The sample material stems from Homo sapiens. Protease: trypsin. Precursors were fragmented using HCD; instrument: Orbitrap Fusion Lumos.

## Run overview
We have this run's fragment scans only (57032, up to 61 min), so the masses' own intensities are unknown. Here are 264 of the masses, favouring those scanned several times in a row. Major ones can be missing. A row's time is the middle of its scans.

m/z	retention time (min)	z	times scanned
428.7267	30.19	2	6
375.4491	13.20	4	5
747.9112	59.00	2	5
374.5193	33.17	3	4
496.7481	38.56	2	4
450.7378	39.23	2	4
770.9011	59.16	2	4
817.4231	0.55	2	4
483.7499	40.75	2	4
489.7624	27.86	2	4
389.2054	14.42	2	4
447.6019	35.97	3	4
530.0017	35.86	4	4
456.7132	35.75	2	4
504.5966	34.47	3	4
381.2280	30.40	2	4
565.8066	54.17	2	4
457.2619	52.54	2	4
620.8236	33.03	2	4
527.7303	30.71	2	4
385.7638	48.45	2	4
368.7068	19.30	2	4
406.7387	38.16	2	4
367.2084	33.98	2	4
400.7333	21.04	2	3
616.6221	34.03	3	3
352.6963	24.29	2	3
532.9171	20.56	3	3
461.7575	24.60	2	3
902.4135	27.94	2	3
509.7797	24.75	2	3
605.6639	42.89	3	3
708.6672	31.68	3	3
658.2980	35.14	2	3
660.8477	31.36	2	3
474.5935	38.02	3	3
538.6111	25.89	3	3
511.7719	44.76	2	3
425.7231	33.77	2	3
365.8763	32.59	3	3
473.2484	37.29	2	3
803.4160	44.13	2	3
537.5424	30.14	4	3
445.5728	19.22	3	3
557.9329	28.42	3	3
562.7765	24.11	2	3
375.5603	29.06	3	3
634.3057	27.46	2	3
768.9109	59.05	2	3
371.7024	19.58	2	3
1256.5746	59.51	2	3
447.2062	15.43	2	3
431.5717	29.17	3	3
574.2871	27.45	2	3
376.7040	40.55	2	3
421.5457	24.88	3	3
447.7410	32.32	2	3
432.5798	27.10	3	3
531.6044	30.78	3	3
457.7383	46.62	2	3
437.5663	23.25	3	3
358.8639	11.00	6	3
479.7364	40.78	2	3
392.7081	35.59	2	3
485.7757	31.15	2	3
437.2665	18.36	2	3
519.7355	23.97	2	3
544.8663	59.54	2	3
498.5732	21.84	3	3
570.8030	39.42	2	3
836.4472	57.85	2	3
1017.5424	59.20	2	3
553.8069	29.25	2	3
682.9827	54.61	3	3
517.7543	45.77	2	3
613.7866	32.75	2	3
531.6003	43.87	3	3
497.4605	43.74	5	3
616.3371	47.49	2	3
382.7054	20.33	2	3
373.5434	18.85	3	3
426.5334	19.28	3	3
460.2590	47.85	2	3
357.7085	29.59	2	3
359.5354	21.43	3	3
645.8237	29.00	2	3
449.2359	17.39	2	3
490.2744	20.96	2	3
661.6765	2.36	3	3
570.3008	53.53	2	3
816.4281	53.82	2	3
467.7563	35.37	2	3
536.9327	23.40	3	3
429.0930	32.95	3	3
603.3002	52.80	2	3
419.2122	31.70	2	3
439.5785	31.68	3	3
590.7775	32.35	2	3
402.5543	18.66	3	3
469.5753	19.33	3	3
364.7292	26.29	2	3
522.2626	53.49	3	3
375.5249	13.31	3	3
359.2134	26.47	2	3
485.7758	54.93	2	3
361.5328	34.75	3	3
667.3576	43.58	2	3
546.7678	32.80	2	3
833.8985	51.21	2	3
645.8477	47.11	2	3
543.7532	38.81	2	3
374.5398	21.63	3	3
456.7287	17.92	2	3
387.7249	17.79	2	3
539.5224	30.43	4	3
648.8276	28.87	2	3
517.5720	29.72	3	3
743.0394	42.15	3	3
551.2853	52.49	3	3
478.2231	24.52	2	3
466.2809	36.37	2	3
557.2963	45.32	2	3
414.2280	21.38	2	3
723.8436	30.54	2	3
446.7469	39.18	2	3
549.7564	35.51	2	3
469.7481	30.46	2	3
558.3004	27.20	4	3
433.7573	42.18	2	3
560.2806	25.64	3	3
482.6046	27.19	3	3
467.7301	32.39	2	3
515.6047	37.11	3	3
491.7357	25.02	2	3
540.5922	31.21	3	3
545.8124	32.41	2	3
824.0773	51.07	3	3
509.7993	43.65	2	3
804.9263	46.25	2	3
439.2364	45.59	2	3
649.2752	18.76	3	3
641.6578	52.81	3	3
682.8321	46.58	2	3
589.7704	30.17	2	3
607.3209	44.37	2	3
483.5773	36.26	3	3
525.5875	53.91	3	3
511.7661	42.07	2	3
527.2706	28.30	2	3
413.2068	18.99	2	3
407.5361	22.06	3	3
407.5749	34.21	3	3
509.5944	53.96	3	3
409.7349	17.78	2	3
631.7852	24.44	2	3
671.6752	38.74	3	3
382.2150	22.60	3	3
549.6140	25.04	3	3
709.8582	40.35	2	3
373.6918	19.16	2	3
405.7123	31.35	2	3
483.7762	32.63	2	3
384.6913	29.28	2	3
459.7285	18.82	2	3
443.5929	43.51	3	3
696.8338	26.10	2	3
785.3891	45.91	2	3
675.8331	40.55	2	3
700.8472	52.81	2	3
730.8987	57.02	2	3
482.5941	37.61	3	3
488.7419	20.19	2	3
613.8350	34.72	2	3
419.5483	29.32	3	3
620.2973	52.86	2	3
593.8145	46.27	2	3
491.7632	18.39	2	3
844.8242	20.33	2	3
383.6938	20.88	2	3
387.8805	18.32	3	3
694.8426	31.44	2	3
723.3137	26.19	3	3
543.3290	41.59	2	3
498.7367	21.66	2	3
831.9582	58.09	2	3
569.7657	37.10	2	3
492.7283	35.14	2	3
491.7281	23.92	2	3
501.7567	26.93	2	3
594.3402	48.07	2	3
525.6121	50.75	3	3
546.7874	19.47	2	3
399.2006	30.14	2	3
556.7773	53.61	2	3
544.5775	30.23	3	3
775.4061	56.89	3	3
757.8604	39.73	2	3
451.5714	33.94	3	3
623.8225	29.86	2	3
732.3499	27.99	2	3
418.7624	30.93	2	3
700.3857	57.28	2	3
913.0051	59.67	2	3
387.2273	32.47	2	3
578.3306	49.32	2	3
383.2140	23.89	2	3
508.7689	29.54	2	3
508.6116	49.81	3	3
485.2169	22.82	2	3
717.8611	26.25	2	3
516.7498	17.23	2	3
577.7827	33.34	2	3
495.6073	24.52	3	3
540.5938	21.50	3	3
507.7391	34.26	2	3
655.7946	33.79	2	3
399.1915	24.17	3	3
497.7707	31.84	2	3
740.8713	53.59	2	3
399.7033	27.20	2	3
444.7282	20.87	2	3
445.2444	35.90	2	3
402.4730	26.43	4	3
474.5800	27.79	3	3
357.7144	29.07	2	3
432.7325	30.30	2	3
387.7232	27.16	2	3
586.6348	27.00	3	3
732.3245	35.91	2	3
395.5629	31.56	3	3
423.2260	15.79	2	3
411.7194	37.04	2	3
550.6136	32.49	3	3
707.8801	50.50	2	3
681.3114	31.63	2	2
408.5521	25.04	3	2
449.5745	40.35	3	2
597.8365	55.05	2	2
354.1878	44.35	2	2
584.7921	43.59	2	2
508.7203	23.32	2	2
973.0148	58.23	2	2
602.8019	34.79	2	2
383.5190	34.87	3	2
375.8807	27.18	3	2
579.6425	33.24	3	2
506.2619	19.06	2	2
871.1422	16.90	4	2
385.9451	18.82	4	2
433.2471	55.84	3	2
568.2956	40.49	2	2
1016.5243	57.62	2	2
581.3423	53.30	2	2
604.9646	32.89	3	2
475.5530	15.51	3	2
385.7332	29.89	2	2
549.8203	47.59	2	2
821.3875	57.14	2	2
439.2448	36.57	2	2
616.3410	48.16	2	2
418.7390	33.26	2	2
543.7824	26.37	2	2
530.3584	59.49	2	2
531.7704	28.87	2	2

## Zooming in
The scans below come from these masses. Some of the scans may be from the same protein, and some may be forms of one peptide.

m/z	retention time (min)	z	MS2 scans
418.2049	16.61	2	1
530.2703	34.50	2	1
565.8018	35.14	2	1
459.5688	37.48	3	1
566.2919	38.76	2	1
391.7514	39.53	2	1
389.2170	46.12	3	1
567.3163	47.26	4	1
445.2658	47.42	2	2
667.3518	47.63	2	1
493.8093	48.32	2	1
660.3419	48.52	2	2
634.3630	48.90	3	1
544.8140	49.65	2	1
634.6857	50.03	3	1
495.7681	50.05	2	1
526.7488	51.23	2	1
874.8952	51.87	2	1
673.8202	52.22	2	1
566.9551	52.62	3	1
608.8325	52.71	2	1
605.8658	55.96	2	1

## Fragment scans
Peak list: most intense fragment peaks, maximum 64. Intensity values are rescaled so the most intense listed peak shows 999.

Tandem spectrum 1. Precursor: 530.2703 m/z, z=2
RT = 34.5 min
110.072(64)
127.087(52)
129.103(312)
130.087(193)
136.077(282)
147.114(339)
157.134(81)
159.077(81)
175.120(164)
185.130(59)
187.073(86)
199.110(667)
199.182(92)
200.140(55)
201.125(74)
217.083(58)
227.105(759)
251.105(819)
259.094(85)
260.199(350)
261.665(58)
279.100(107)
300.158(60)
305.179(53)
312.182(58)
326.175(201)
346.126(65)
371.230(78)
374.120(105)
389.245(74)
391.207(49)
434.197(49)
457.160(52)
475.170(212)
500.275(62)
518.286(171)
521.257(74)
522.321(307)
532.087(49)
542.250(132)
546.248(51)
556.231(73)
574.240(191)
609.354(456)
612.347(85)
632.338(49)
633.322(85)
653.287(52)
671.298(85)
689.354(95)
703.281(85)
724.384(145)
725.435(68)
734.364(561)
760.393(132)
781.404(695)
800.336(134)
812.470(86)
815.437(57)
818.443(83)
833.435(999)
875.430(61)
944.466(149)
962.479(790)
Suggested sequence: PEVTDEEIK
Match confidence: very strong
Other candidates: none close
Ion assignments: y1-H2O (129.10); y1-NH3 (130.09); y1 (147.11); a2 (199.11); int(VT) (201.13); int(TD) (217.08); b2 (227.11); int(EE) (259.09); y2 (260.20); b3 (326.18); int(TDE) (346.13); y3-H2O (371.23); int(DEE) (374.12); y3 (389.25); int(TDEE) (475.17); y4-H2O (500.28); y4 (518.29); precursor-H2O++ (521.26); b5 (542.25); y5 (633.32); b6-H2O (653.29); b6 (671.30); y6 (734.36); b7 (800.34); y7 (833.44); y8-H2O (944.47); y8 (962.48)

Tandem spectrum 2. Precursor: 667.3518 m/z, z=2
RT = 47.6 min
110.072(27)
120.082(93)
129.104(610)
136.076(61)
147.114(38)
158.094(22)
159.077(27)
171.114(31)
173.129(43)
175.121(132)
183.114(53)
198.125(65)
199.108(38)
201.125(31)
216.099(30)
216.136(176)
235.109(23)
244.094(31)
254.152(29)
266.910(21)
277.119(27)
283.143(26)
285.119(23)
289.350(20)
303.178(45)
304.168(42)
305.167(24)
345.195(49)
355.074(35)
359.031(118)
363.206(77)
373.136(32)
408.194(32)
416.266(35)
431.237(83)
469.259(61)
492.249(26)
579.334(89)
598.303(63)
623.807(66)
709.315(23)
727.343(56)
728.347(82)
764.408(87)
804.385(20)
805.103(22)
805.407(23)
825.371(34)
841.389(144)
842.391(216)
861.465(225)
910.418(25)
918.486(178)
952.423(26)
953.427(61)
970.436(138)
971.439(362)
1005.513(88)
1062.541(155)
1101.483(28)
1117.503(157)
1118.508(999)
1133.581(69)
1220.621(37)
Suggested sequence: LSAGSGPGQYLQR
Match confidence: very strong
Other candidates: none close
Ion assignments: imm Y (136.08); y1-NH3 (158.09); a2 (173.13); y1 (175.12); b2-H2O (183.11); b2 (201.13); int(SAG) (216.10); b3-H2O (254.15); int(PGQ) (283.14); y2 (303.18); y3 (416.27); y7++ (431.24); y4 (579.33); y6 (764.41); y7 (861.47); y8 (918.49); y9 (1005.51); y10 (1062.54); y11 (1133.58); y12 (1220.62)

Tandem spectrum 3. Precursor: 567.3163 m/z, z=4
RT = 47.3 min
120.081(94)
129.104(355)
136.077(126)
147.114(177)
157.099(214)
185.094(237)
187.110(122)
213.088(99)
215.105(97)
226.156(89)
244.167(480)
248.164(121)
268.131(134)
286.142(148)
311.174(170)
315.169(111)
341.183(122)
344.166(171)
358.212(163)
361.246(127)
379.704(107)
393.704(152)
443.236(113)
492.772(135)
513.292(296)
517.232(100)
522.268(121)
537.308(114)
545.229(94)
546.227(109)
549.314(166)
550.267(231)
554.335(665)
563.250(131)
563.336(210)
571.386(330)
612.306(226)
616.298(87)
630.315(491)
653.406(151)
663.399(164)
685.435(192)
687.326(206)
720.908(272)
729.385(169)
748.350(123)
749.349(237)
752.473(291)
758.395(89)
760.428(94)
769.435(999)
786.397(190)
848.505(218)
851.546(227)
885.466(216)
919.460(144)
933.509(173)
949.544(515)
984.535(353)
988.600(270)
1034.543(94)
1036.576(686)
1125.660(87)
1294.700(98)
Suggested sequence: LKGEDSVPDTVHHVVVPVNPK
Match confidence: very strong
Other candidates: none close
Ion assignments: y1-H2O (129.10); y1 (147.11); int(PD-CO) (185.09); int(SV) (187.11); int(PD) (213.09); y2-H2O (226.16); y2 (244.17); int(PVN) (311.17); int(KGE) (315.17); y3-NH3 (341.18); y3 (358.21); y14+++ (513.29); y5-NH3 (537.31); int(PDTVH) (550.27); y5 (554.34); y10++ (563.34); b6-H2O (612.31); b6 (630.32); y6 (653.41); y12++ (663.40); int(PDTVHH) (687.33); y13++ (720.91); b7 (729.39); y7 (752.47); y14-H2O++ (760.43); y14++ (769.44); y8 (851.55); y9 (988.60); y10 (1125.66)

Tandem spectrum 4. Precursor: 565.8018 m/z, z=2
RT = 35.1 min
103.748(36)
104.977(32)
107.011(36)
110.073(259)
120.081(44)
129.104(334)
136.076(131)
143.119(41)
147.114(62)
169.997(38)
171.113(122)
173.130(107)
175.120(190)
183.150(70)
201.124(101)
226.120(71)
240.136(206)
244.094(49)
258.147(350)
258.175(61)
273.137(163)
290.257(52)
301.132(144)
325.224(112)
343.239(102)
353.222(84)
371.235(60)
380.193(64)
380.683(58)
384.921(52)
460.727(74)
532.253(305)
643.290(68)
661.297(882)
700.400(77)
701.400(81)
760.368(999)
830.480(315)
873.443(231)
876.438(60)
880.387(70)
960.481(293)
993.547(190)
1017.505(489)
Suggested sequence: LGSLVENNER
Match confidence: very strong
Other candidates: none close
Ion assignments: a2 (143.12); b2 (171.11); int(SL-CO) (173.13); y1 (175.12); int(SL) (201.12); b3-H2O (240.14); int(EN) (244.09); b3 (258.15); a4 (343.24); b4-H2O (353.22); b4 (371.24); y6++ (380.68); y4 (532.25); y5-H2O (643.29); y5 (661.30); y6 (760.37); y7 (873.44); y8 (960.48); y9 (1017.51)

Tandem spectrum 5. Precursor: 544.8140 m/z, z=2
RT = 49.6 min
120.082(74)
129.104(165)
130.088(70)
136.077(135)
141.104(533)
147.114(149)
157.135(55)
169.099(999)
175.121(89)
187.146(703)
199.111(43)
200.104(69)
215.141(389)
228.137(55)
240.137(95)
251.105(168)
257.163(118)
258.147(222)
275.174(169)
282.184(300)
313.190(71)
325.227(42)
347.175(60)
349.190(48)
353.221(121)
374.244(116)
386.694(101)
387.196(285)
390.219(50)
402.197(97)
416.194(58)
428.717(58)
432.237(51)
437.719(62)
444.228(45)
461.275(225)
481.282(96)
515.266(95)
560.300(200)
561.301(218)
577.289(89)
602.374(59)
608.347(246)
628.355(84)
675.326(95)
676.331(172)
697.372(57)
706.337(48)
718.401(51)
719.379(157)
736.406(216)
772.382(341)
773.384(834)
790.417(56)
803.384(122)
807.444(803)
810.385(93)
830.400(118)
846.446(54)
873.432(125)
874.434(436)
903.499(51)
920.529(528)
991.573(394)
Suggested sequence: PAIAQFSVQK
Match confidence: very strong
Other candidates: none close
Ion assignments: imm F (120.08); y1-H2O (129.10); y1-NH3 (130.09); a2 (141.10); y1 (147.11); b2 (169.10); int(AQ) (200.10); int(VQ) (228.14); y2-H2O (257.16); y2-NH3 (258.15); y2 (275.17); b3 (282.18); int(IAQ) (313.19); a4 (325.23); int(AQF) (347.18); b4 (353.22); y3 (374.24); y4 (461.28); b5 (481.28); y5 (608.35); b6 (628.36); b7-H2O (697.37); y6-H2O (718.40); y6-NH3 (719.38); y6 (736.41); y7-NH3 (790.42); y7 (807.44); y8-NH3 (903.50); y8 (920.53); y9 (991.57)

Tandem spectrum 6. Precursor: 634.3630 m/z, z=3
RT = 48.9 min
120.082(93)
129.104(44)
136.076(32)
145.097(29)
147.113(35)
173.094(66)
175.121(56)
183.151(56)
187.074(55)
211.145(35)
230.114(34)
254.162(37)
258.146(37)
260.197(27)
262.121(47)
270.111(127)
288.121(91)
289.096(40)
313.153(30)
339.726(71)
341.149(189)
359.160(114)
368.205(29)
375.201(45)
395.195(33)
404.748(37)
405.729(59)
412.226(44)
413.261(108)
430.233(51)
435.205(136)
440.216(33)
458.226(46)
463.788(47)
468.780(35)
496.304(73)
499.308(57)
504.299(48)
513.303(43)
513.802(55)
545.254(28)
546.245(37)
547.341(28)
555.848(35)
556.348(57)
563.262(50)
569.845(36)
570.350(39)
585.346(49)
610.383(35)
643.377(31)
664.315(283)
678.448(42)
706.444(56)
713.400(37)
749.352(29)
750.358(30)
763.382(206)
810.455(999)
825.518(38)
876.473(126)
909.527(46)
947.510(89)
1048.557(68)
Suggested sequence: RPNKPLFTALVTQC[+57.0215]QK
Match confidence: strong
Other candidates: none close
Ion assignments: imm F (120.08); y1-H2O (129.10); y1 (147.11); b2 (254.16); y2-NH3 (258.15); b3 (368.21); y3 (435.21); b8-H2O++ (468.78); b4 (496.30); b9-H2O++ (504.30); b9++ (513.30); b9++ iso1 (513.80); y4-H2O (545.25); y4-NH3 (546.25); y4 (563.26); b10++ (569.85); b10++ iso1 (570.35); b11-H2O++ (610.38); y5 (664.32); a6 (678.45); b6 (706.44); y6 (763.38); y7 (876.47); y8 (947.51); y9 (1048.56)
Probable second peptide in the scan: GETAVPGAPEALR (2+), giving y1 (175.12); b2 (187.07); b3 (288.12); b4 (359.16); b5 (458.23); y7 (713.40); y8 (810.46); y9 (909.53)

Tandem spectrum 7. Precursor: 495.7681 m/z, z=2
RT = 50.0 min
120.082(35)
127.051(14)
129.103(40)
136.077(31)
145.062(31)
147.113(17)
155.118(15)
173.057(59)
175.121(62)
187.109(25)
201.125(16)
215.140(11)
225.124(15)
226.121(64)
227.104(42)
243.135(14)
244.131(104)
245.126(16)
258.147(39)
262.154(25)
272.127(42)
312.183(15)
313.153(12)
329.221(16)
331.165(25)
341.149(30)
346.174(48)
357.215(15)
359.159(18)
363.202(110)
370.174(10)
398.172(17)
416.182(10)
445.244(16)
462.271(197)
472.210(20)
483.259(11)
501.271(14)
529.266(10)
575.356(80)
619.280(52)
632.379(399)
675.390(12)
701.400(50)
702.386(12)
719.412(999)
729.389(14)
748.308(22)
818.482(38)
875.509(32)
Suggested sequence: N[+0.9840]GVSGLVTSR
Match confidence: very strong
Other candidates: none close
Ion assignments: a2 (145.06); b2 (173.06); y1 (175.12); int(VS) (187.11); int(VT) (201.13); a3 (244.13); y2-NH3 (245.13); int(SGL) (258.15); y2 (262.15); b3 (272.13); a4 (331.17); b4-H2O (341.15); y3-NH3 (346.17); int(VSGL) (357.22); b4 (359.16); y3 (363.20); b5-H2O (398.17); b5 (416.18); y4-NH3 (445.24); y4 (462.27); a6 (501.27); b6 (529.27); y5 (575.36); y6 (632.38); y7-H2O (701.40); y7-NH3 (702.39); y7 (719.41); b8 (729.39); y8 (818.48); y9 (875.51)

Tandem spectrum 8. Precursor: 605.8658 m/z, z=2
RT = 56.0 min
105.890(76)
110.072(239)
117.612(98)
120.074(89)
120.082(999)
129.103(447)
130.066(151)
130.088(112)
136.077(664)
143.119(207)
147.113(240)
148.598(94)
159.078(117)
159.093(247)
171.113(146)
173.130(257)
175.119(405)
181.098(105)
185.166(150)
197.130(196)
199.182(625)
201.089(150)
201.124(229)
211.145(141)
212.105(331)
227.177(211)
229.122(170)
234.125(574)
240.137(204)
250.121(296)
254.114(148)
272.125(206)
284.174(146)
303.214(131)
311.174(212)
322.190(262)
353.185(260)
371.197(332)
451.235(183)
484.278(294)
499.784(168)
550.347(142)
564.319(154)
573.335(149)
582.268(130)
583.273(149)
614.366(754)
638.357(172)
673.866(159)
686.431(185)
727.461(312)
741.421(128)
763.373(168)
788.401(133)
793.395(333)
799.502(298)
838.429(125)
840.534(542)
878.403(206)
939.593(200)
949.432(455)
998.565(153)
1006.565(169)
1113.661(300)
Suggested sequence: no peptide assigned

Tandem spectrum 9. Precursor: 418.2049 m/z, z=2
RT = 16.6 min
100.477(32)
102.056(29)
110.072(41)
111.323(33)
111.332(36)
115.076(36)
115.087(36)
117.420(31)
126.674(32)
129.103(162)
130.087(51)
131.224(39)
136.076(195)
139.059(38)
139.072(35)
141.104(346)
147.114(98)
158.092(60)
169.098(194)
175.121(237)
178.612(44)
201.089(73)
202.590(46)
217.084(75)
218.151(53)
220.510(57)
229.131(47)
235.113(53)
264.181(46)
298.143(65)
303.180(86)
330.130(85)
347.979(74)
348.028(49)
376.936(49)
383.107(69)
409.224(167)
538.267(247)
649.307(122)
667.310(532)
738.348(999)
Suggested sequence: PAEEYAR
Match confidence: very strong
Other candidates: none close
Ion assignments: imm E (102.06); imm Y (136.08); a2 (141.10); y1-NH3 (158.09); b2 (169.10); y1 (175.12); int(AE) (201.09); y2-NH3 (229.13); b3 (298.14); int(AEE) (330.13); y3 (409.22); y4 (538.27); y5 (667.31); y6 (738.35)

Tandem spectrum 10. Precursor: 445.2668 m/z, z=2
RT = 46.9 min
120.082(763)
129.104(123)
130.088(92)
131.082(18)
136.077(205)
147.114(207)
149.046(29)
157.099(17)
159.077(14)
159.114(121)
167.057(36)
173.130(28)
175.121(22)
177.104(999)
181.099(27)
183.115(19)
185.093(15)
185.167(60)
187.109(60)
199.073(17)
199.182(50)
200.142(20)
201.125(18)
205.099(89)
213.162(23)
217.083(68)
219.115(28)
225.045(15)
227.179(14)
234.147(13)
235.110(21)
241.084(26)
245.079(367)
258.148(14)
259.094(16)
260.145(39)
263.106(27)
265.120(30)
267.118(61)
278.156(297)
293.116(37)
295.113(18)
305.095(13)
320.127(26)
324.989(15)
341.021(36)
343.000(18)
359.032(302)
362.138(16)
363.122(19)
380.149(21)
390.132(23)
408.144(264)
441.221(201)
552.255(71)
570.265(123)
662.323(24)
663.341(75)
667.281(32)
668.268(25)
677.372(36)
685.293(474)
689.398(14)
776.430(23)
Suggested sequence: unidentified

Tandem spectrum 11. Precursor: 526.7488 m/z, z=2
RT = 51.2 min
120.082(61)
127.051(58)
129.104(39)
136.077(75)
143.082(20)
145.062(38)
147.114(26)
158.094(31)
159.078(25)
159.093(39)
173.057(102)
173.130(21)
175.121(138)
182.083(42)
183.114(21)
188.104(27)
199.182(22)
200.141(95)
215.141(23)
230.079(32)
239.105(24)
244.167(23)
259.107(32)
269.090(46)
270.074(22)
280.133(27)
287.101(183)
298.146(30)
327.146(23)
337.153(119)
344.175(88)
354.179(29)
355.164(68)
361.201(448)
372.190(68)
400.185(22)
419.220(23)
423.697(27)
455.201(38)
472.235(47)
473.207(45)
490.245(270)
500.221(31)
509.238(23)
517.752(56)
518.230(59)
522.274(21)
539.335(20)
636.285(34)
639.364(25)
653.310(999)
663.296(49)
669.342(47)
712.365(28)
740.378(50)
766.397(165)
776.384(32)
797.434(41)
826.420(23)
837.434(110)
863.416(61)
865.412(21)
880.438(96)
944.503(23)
Suggested sequence: GDNIYEWR
Match confidence: very strong
Other candidates: none close
Ion assignments: imm Y (136.08); a2 (145.06); y1-NH3 (158.09); imm W (159.09); b2 (173.06); y1 (175.12); int(DN) (230.08); a3 (259.11); b3-H2O (269.09); b3-NH3 (270.07); b3 (287.10); y2-NH3 (344.18); y2 (361.20); a4 (372.19); b4 (400.19); y3-H2O (472.24); y3 (490.25); precursor-NH3++ (518.23); y4-NH3 (636.29); y4 (653.31); y5 (766.40); y6-NH3 (863.42); y6 (880.44)

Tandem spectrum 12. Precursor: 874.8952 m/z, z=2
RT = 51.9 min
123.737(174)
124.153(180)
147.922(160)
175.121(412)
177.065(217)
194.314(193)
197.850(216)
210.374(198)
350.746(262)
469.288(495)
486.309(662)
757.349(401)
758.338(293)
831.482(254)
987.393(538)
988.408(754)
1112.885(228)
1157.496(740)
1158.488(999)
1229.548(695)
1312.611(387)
Suggested sequence: unidentified

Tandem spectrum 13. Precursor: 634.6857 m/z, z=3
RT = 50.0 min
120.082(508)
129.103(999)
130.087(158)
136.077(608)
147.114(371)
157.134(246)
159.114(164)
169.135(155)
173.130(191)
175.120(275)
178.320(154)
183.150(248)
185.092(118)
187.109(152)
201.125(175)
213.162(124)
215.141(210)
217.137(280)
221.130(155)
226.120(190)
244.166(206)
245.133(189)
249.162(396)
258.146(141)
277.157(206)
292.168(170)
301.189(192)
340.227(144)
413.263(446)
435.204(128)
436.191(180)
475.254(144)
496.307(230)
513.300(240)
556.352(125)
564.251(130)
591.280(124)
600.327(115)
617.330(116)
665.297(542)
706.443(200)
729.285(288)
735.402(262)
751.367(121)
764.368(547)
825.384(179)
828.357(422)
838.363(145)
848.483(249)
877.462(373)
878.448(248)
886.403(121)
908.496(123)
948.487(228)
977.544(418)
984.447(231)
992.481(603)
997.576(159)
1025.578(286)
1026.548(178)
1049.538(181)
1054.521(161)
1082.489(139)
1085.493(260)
Against scan 6, the neutral mass is about 0.97 Da heavier. The peaks in common include that scan's b4, b6, b9++ and y1. Shifted by that mass: scan 6's y5 to 665.30, y6 to 764.37, y8 to 948.49, y9 to 1049.54.
Suggested sequence: RPNKPLFTALVTQC[+57.0215]Q[+0.9840]K
Match confidence: weak
Other candidates: RPNKPLFTALVTQ[+0.9840]C[+57.0215]QK (weak)
Positional isomers that this scan does not fully resolve.
Ion assignments, assuming the first: imm F (120.08); y1-H2O (129.10); y1-NH3 (130.09); y1 (147.11); y2-H2O (258.15); y3 (436.19); b4 (496.31); b9++ (513.30); y4 (564.25); y5 (665.30); b6 (706.44); y6 (764.37); y7 (877.46); y8 (948.49); y9 (1049.54)

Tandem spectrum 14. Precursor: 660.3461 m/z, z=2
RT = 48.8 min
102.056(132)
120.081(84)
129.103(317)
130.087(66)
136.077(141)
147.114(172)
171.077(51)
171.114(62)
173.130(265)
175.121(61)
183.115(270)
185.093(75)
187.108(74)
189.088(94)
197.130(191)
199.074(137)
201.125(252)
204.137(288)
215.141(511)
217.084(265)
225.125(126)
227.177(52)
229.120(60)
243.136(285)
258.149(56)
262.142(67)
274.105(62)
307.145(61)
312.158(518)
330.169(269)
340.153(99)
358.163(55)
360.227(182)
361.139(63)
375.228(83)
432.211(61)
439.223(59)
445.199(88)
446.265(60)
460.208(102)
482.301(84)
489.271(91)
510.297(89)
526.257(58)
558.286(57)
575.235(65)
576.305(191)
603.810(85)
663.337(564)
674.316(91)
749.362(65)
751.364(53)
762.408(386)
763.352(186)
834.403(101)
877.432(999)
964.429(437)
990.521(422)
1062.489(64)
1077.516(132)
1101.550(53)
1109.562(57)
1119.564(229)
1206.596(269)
Suggested sequence: LSEIDVSSE[+57.0215]GVK
Match confidence: very weak
Other candidates: LSEIDVSSEGVK[+57.0215] (very weak)
Positional isomers that this scan does not fully resolve.
Ion assignments, assuming the first: imm E (102.06); y1-H2O (129.10); y1-NH3 (130.09); y1 (147.11); a2 (173.13); b2-H2O (183.12); int(VS) (187.11); int(SE-CO) (189.09); int(SE-H2O) (199.07); b2 (201.13); int(EI-CO) (215.14); int(SE) (217.08); int(EI-H2O) (225.13); int(ID) (229.12); int(EI) (243.14); int(SE[+57.0215]) (274.11); b3-H2O (312.16); b3 (330.17); int(EID-H2O) (340.15); int(EID) (358.16); int(SSE[+57.0215]) (361.14); y8++ (439.22); int(SEID) (445.20); int(VSSE[+57.0215]) (460.21); y4 (489.27); b5 (558.29); y5 (576.31); y6 (663.34); y7 (762.41); y8 (877.43); y9 (990.52); y10-H2O (1101.55); y10 (1119.56); y11 (1206.60)

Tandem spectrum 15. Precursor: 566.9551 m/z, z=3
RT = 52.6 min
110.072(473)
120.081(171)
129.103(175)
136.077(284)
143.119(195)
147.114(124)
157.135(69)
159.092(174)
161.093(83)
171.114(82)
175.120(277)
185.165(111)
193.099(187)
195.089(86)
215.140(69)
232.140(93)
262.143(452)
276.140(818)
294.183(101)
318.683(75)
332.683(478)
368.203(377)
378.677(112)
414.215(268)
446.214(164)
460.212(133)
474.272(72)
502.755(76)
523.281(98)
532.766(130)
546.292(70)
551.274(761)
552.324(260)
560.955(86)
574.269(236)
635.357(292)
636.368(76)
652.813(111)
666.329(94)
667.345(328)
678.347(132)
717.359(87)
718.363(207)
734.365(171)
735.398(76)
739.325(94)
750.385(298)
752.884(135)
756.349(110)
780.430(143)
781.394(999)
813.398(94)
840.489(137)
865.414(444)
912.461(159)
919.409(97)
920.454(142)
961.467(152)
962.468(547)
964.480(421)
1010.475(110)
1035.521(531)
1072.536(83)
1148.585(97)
Suggested sequence: HGFRQ[+0.9840]EYLDTLYR
Match confidence: strong
Other candidates: none close
Ion assignments: imm H (110.07); imm F (120.08); imm Y (136.08); y1 (175.12); b2 (195.09); b6++ (378.68); b7++ (460.21); y4 (552.32); precursor-H2O+++ (560.96); b9++ (574.27); y5 (667.35); b6-NH3 (739.33); y11++ (752.88); b6 (756.35); y6 (780.43); y12++ (781.39); b7 (919.41); y8 (1072.54)

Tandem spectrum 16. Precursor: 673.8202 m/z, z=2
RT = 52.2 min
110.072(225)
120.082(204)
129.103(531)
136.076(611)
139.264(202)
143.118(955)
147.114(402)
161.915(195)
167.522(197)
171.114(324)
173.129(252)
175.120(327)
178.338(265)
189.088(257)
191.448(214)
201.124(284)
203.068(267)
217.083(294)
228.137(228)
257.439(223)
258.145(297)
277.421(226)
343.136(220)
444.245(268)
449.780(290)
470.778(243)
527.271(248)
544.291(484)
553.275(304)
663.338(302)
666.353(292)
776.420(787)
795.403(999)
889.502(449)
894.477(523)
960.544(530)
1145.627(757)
Suggested sequence: SDSYVELSQYR
Match confidence: strong
Other candidates: none close
Ion assignments: imm Y (136.08); y1 (175.12); b2 (203.07); y4 (553.28); y5 (666.35); y6 (795.40); y7 (894.48)

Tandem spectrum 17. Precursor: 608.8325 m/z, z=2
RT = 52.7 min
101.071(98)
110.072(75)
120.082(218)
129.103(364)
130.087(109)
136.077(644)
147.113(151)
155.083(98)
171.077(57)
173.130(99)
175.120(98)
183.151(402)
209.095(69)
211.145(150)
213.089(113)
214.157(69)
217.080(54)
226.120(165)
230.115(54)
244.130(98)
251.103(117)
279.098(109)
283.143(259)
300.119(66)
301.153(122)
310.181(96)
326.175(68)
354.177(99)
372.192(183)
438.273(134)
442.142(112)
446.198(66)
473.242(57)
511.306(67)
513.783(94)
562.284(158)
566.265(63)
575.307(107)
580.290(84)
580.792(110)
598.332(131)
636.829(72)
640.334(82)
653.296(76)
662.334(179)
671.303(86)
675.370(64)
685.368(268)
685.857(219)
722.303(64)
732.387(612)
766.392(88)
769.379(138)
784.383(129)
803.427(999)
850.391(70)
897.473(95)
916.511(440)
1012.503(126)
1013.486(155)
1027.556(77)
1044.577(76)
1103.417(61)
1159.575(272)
Suggested sequence: ATQIAGLNC[+57.0215]LR
Match confidence: very strong
Other candidates: none close
Ion assignments: imm Q (101.07); b2-H2O (155.08); y1 (175.12); b3-H2O (283.14); b3 (301.15); y4 (562.28); y5 (675.37); y6 (732.39); y7 (803.43); y8 (916.51); y9-NH3 (1027.56); y9 (1044.58)

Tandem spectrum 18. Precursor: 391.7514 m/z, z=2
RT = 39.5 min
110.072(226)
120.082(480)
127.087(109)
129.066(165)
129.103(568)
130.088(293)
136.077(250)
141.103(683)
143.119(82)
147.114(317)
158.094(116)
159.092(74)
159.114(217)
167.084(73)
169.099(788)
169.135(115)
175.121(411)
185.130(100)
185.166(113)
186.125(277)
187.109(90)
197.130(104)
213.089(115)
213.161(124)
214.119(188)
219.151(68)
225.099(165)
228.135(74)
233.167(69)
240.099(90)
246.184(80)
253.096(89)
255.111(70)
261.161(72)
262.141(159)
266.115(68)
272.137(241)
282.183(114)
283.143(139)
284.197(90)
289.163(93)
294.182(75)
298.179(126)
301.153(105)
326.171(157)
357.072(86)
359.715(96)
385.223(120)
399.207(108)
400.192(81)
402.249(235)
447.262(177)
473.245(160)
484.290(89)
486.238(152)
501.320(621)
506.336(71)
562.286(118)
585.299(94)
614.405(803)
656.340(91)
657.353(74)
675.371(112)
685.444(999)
Suggested sequence: PAIVINR
Match confidence: very strong
Other candidates: none close
Ion assignments: a2 (141.10); y1-NH3 (158.09); b2 (169.10); y1 (175.12); int(AI) (185.13); int(IV-CO) (185.17); int(IV) (213.16); int(IN) (228.14); y2-NH3 (272.14); b3 (282.18); int(AIV) (284.20); y2 (289.16); y3-NH3 (385.22); y3 (402.25); y4-NH3 (484.29); y4 (501.32); y5 (614.41); y6 (685.44)

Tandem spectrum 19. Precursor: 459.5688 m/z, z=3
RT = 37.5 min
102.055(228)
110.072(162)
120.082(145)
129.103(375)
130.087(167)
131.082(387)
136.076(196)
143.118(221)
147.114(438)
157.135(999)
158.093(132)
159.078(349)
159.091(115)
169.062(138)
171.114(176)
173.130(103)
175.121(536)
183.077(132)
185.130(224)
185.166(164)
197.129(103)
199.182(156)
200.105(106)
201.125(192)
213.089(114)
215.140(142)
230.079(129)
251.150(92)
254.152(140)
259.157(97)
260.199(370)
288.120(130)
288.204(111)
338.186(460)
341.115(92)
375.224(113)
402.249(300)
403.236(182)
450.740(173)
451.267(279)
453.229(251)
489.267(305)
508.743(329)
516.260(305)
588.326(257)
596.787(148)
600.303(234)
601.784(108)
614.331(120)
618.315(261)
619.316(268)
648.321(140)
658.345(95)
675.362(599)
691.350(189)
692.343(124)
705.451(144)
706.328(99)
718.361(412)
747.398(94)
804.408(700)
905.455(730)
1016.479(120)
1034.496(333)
Suggested sequence: ALSAETESHIYR
Match confidence: very strong
Other candidates: none close
Ion assignments: imm E (102.06); imm H (110.07); int(SA-CO) (131.08); imm Y (136.08); a2 (157.14); y1-NH3 (158.09); int(SA) (159.08); int(LS-CO) (173.13); y1 (175.12); b2 (185.13); int(LS) (201.13); int(HI) (251.15); b3-H2O (254.15); int(SAE) (288.12); y2 (338.19); y3 (451.27); y7++ (453.23); y8-H2O++ (508.74); y4 (588.33); y10++ (596.79); b11++ (601.78); y5-NH3 (658.35); y5 (675.36); y6 (804.41); y7 (905.46); y8-H2O (1016.48); y8 (1034.50)

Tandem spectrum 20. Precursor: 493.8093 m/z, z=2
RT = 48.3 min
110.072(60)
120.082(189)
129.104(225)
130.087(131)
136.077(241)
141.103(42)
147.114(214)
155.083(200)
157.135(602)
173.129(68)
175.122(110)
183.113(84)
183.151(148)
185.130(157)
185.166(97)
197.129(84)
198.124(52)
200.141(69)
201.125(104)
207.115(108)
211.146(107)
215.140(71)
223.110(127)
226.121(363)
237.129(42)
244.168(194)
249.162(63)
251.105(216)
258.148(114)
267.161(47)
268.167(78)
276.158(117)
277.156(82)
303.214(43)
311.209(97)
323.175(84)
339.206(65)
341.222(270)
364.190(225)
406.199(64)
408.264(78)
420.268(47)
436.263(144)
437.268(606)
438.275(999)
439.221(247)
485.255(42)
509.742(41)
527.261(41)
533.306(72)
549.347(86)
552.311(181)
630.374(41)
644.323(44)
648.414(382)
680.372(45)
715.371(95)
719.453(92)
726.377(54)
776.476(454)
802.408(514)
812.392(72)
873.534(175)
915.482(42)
Suggested sequence: LPGAPLPPPK
Match confidence: very strong
Other candidates: none close
Ion assignments: y1-H2O (129.10); y1-NH3 (130.09); y1 (147.11); int(PG) (155.08); a2 (183.15); b2 (211.15); int(PGA) (226.12); y2 (244.17); b3 (268.17); a4 (311.21); int(PGAP) (323.18); b4 (339.21); y3 (341.22); a5 (408.26); b5 (436.26); y9++ (437.27); y4 (438.28); b6 (549.35); y6 (648.41); y7 (719.45); y8 (776.48); y9 (873.53)

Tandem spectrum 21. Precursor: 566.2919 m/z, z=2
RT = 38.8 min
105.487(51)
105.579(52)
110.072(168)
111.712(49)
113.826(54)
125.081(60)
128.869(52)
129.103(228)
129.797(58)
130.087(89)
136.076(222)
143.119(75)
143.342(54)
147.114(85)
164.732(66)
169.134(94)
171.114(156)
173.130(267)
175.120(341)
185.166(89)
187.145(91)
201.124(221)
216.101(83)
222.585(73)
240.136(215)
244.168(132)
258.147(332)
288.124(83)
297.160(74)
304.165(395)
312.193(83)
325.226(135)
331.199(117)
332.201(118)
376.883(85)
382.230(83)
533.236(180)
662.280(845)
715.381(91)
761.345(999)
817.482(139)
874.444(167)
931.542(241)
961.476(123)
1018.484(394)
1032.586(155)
Against scan 4, the neutral mass is about 0.98 Da heavier. Recurring here: scan 4's b2, b3 and y1. Shifted by that mass: that scan's y4 to 533.24, y5 to 662.28, y6 to 761.35, y8 to 961.48, y9 to 1018.48.
Suggested sequence: LGSLVENN[+0.9840]ER
Match confidence: strong
Other candidates: none close
Ion assignments: a2 (143.12); b2 (171.11); int(SL-CO) (173.13); y1 (175.12); int(SL) (201.12); b3-H2O (240.14); b3 (258.15); y2 (304.17); y4 (533.24); y5 (662.28); y6 (761.35); y7 (874.44); y8 (961.48); y9 (1018.48)

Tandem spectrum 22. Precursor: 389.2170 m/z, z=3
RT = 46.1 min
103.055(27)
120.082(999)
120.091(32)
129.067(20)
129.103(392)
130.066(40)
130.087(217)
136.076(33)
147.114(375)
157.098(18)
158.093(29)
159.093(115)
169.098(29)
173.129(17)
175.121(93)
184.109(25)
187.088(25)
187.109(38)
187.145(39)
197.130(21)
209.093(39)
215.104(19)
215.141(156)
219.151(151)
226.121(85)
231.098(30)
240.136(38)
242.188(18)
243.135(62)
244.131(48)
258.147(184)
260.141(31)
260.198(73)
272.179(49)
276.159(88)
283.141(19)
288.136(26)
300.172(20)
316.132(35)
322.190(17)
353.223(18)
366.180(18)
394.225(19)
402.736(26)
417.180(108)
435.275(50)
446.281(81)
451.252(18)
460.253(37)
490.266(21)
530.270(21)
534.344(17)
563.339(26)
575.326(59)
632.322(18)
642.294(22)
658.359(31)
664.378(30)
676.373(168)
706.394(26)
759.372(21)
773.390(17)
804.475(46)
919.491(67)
Suggested sequence: FVDKTEWIK
Match confidence: very strong
Other candidates: none close
Ion assignments: imm F (120.08); y1-H2O (129.10); y1-NH3 (130.09); y1 (147.11); imm W (159.09); int(VD-CO) (187.11); int(VD) (215.10); a2 (219.15); int(TE) (231.10); y2-H2O (242.19); int(DK) (244.13); y2 (260.20); int(WI-CO) (272.18); int(EW-CO) (288.14); int(WI) (300.17); int(EW) (316.13); y6-NH3++ (394.23); y6++ (402.74); int(TEW) (417.18); y3 (446.28); y7-H2O++ (451.25); y7++ (460.25); b4 (490.27); y4 (575.33); y5-H2O (658.36); y5 (676.37); y6 (804.48); y7 (919.49)

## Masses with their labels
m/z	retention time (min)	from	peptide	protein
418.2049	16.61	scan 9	PAEEYAR	THOP1
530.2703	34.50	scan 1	PEVTDEEIK	DNAJC8
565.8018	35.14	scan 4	LGSLVENNER	EIF3CL (or a close relative)
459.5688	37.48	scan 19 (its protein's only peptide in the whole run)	ALSAETESHIYR	CYB561D2 (rests on one peptide)
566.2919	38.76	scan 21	LGSLVENN[+0.9840]ER	EIF3CL (or a close relative)
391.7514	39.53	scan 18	PAIVINR	PPCS
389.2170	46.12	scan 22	FVDKTEWIK	ECPAS
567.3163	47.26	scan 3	LKGEDSVPDTVHHVVVPVNPK	DDX1
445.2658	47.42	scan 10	unknown	-
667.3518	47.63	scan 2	LSAGSGPGQYLQR	CPT2
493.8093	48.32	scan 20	LPGAPLPPPK	EIF3G
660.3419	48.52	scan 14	LSEIDVSSE[+57.0215]GVK (only a guess)	EFHD2, if the peptide is right
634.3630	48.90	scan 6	RPNKPLFTALVTQC[+57.0215]QK	NAXE
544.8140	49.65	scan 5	PAIAQFSVQK	HSPA4
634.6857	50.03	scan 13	RPNKPLFTALVTQC[+57.0215]Q[+0.9840]K (site uncertain)	NAXE
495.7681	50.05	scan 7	N[+0.9840]GVSGLVTSR	EPHA2
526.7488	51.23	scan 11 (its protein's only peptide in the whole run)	GDNIYEWR	UBE2E1 (or a close relative) (rests on one peptide)
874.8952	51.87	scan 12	unknown	-
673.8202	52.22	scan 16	SDSYVELSQYR	NCBP2
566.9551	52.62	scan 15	HGFRQ[+0.9840]EYLDTLYR	EIF3E
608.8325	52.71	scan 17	ATQIAGLNC[+57.0215]LR	HSPA4
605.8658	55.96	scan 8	unknown	-

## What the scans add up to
- Scans 5 and 17: 2 peptides of Heat shock 70 kDa protein 4 (HSPA4, P34932). These scans cover residues 159-169 and 457-466 of its 840 residues.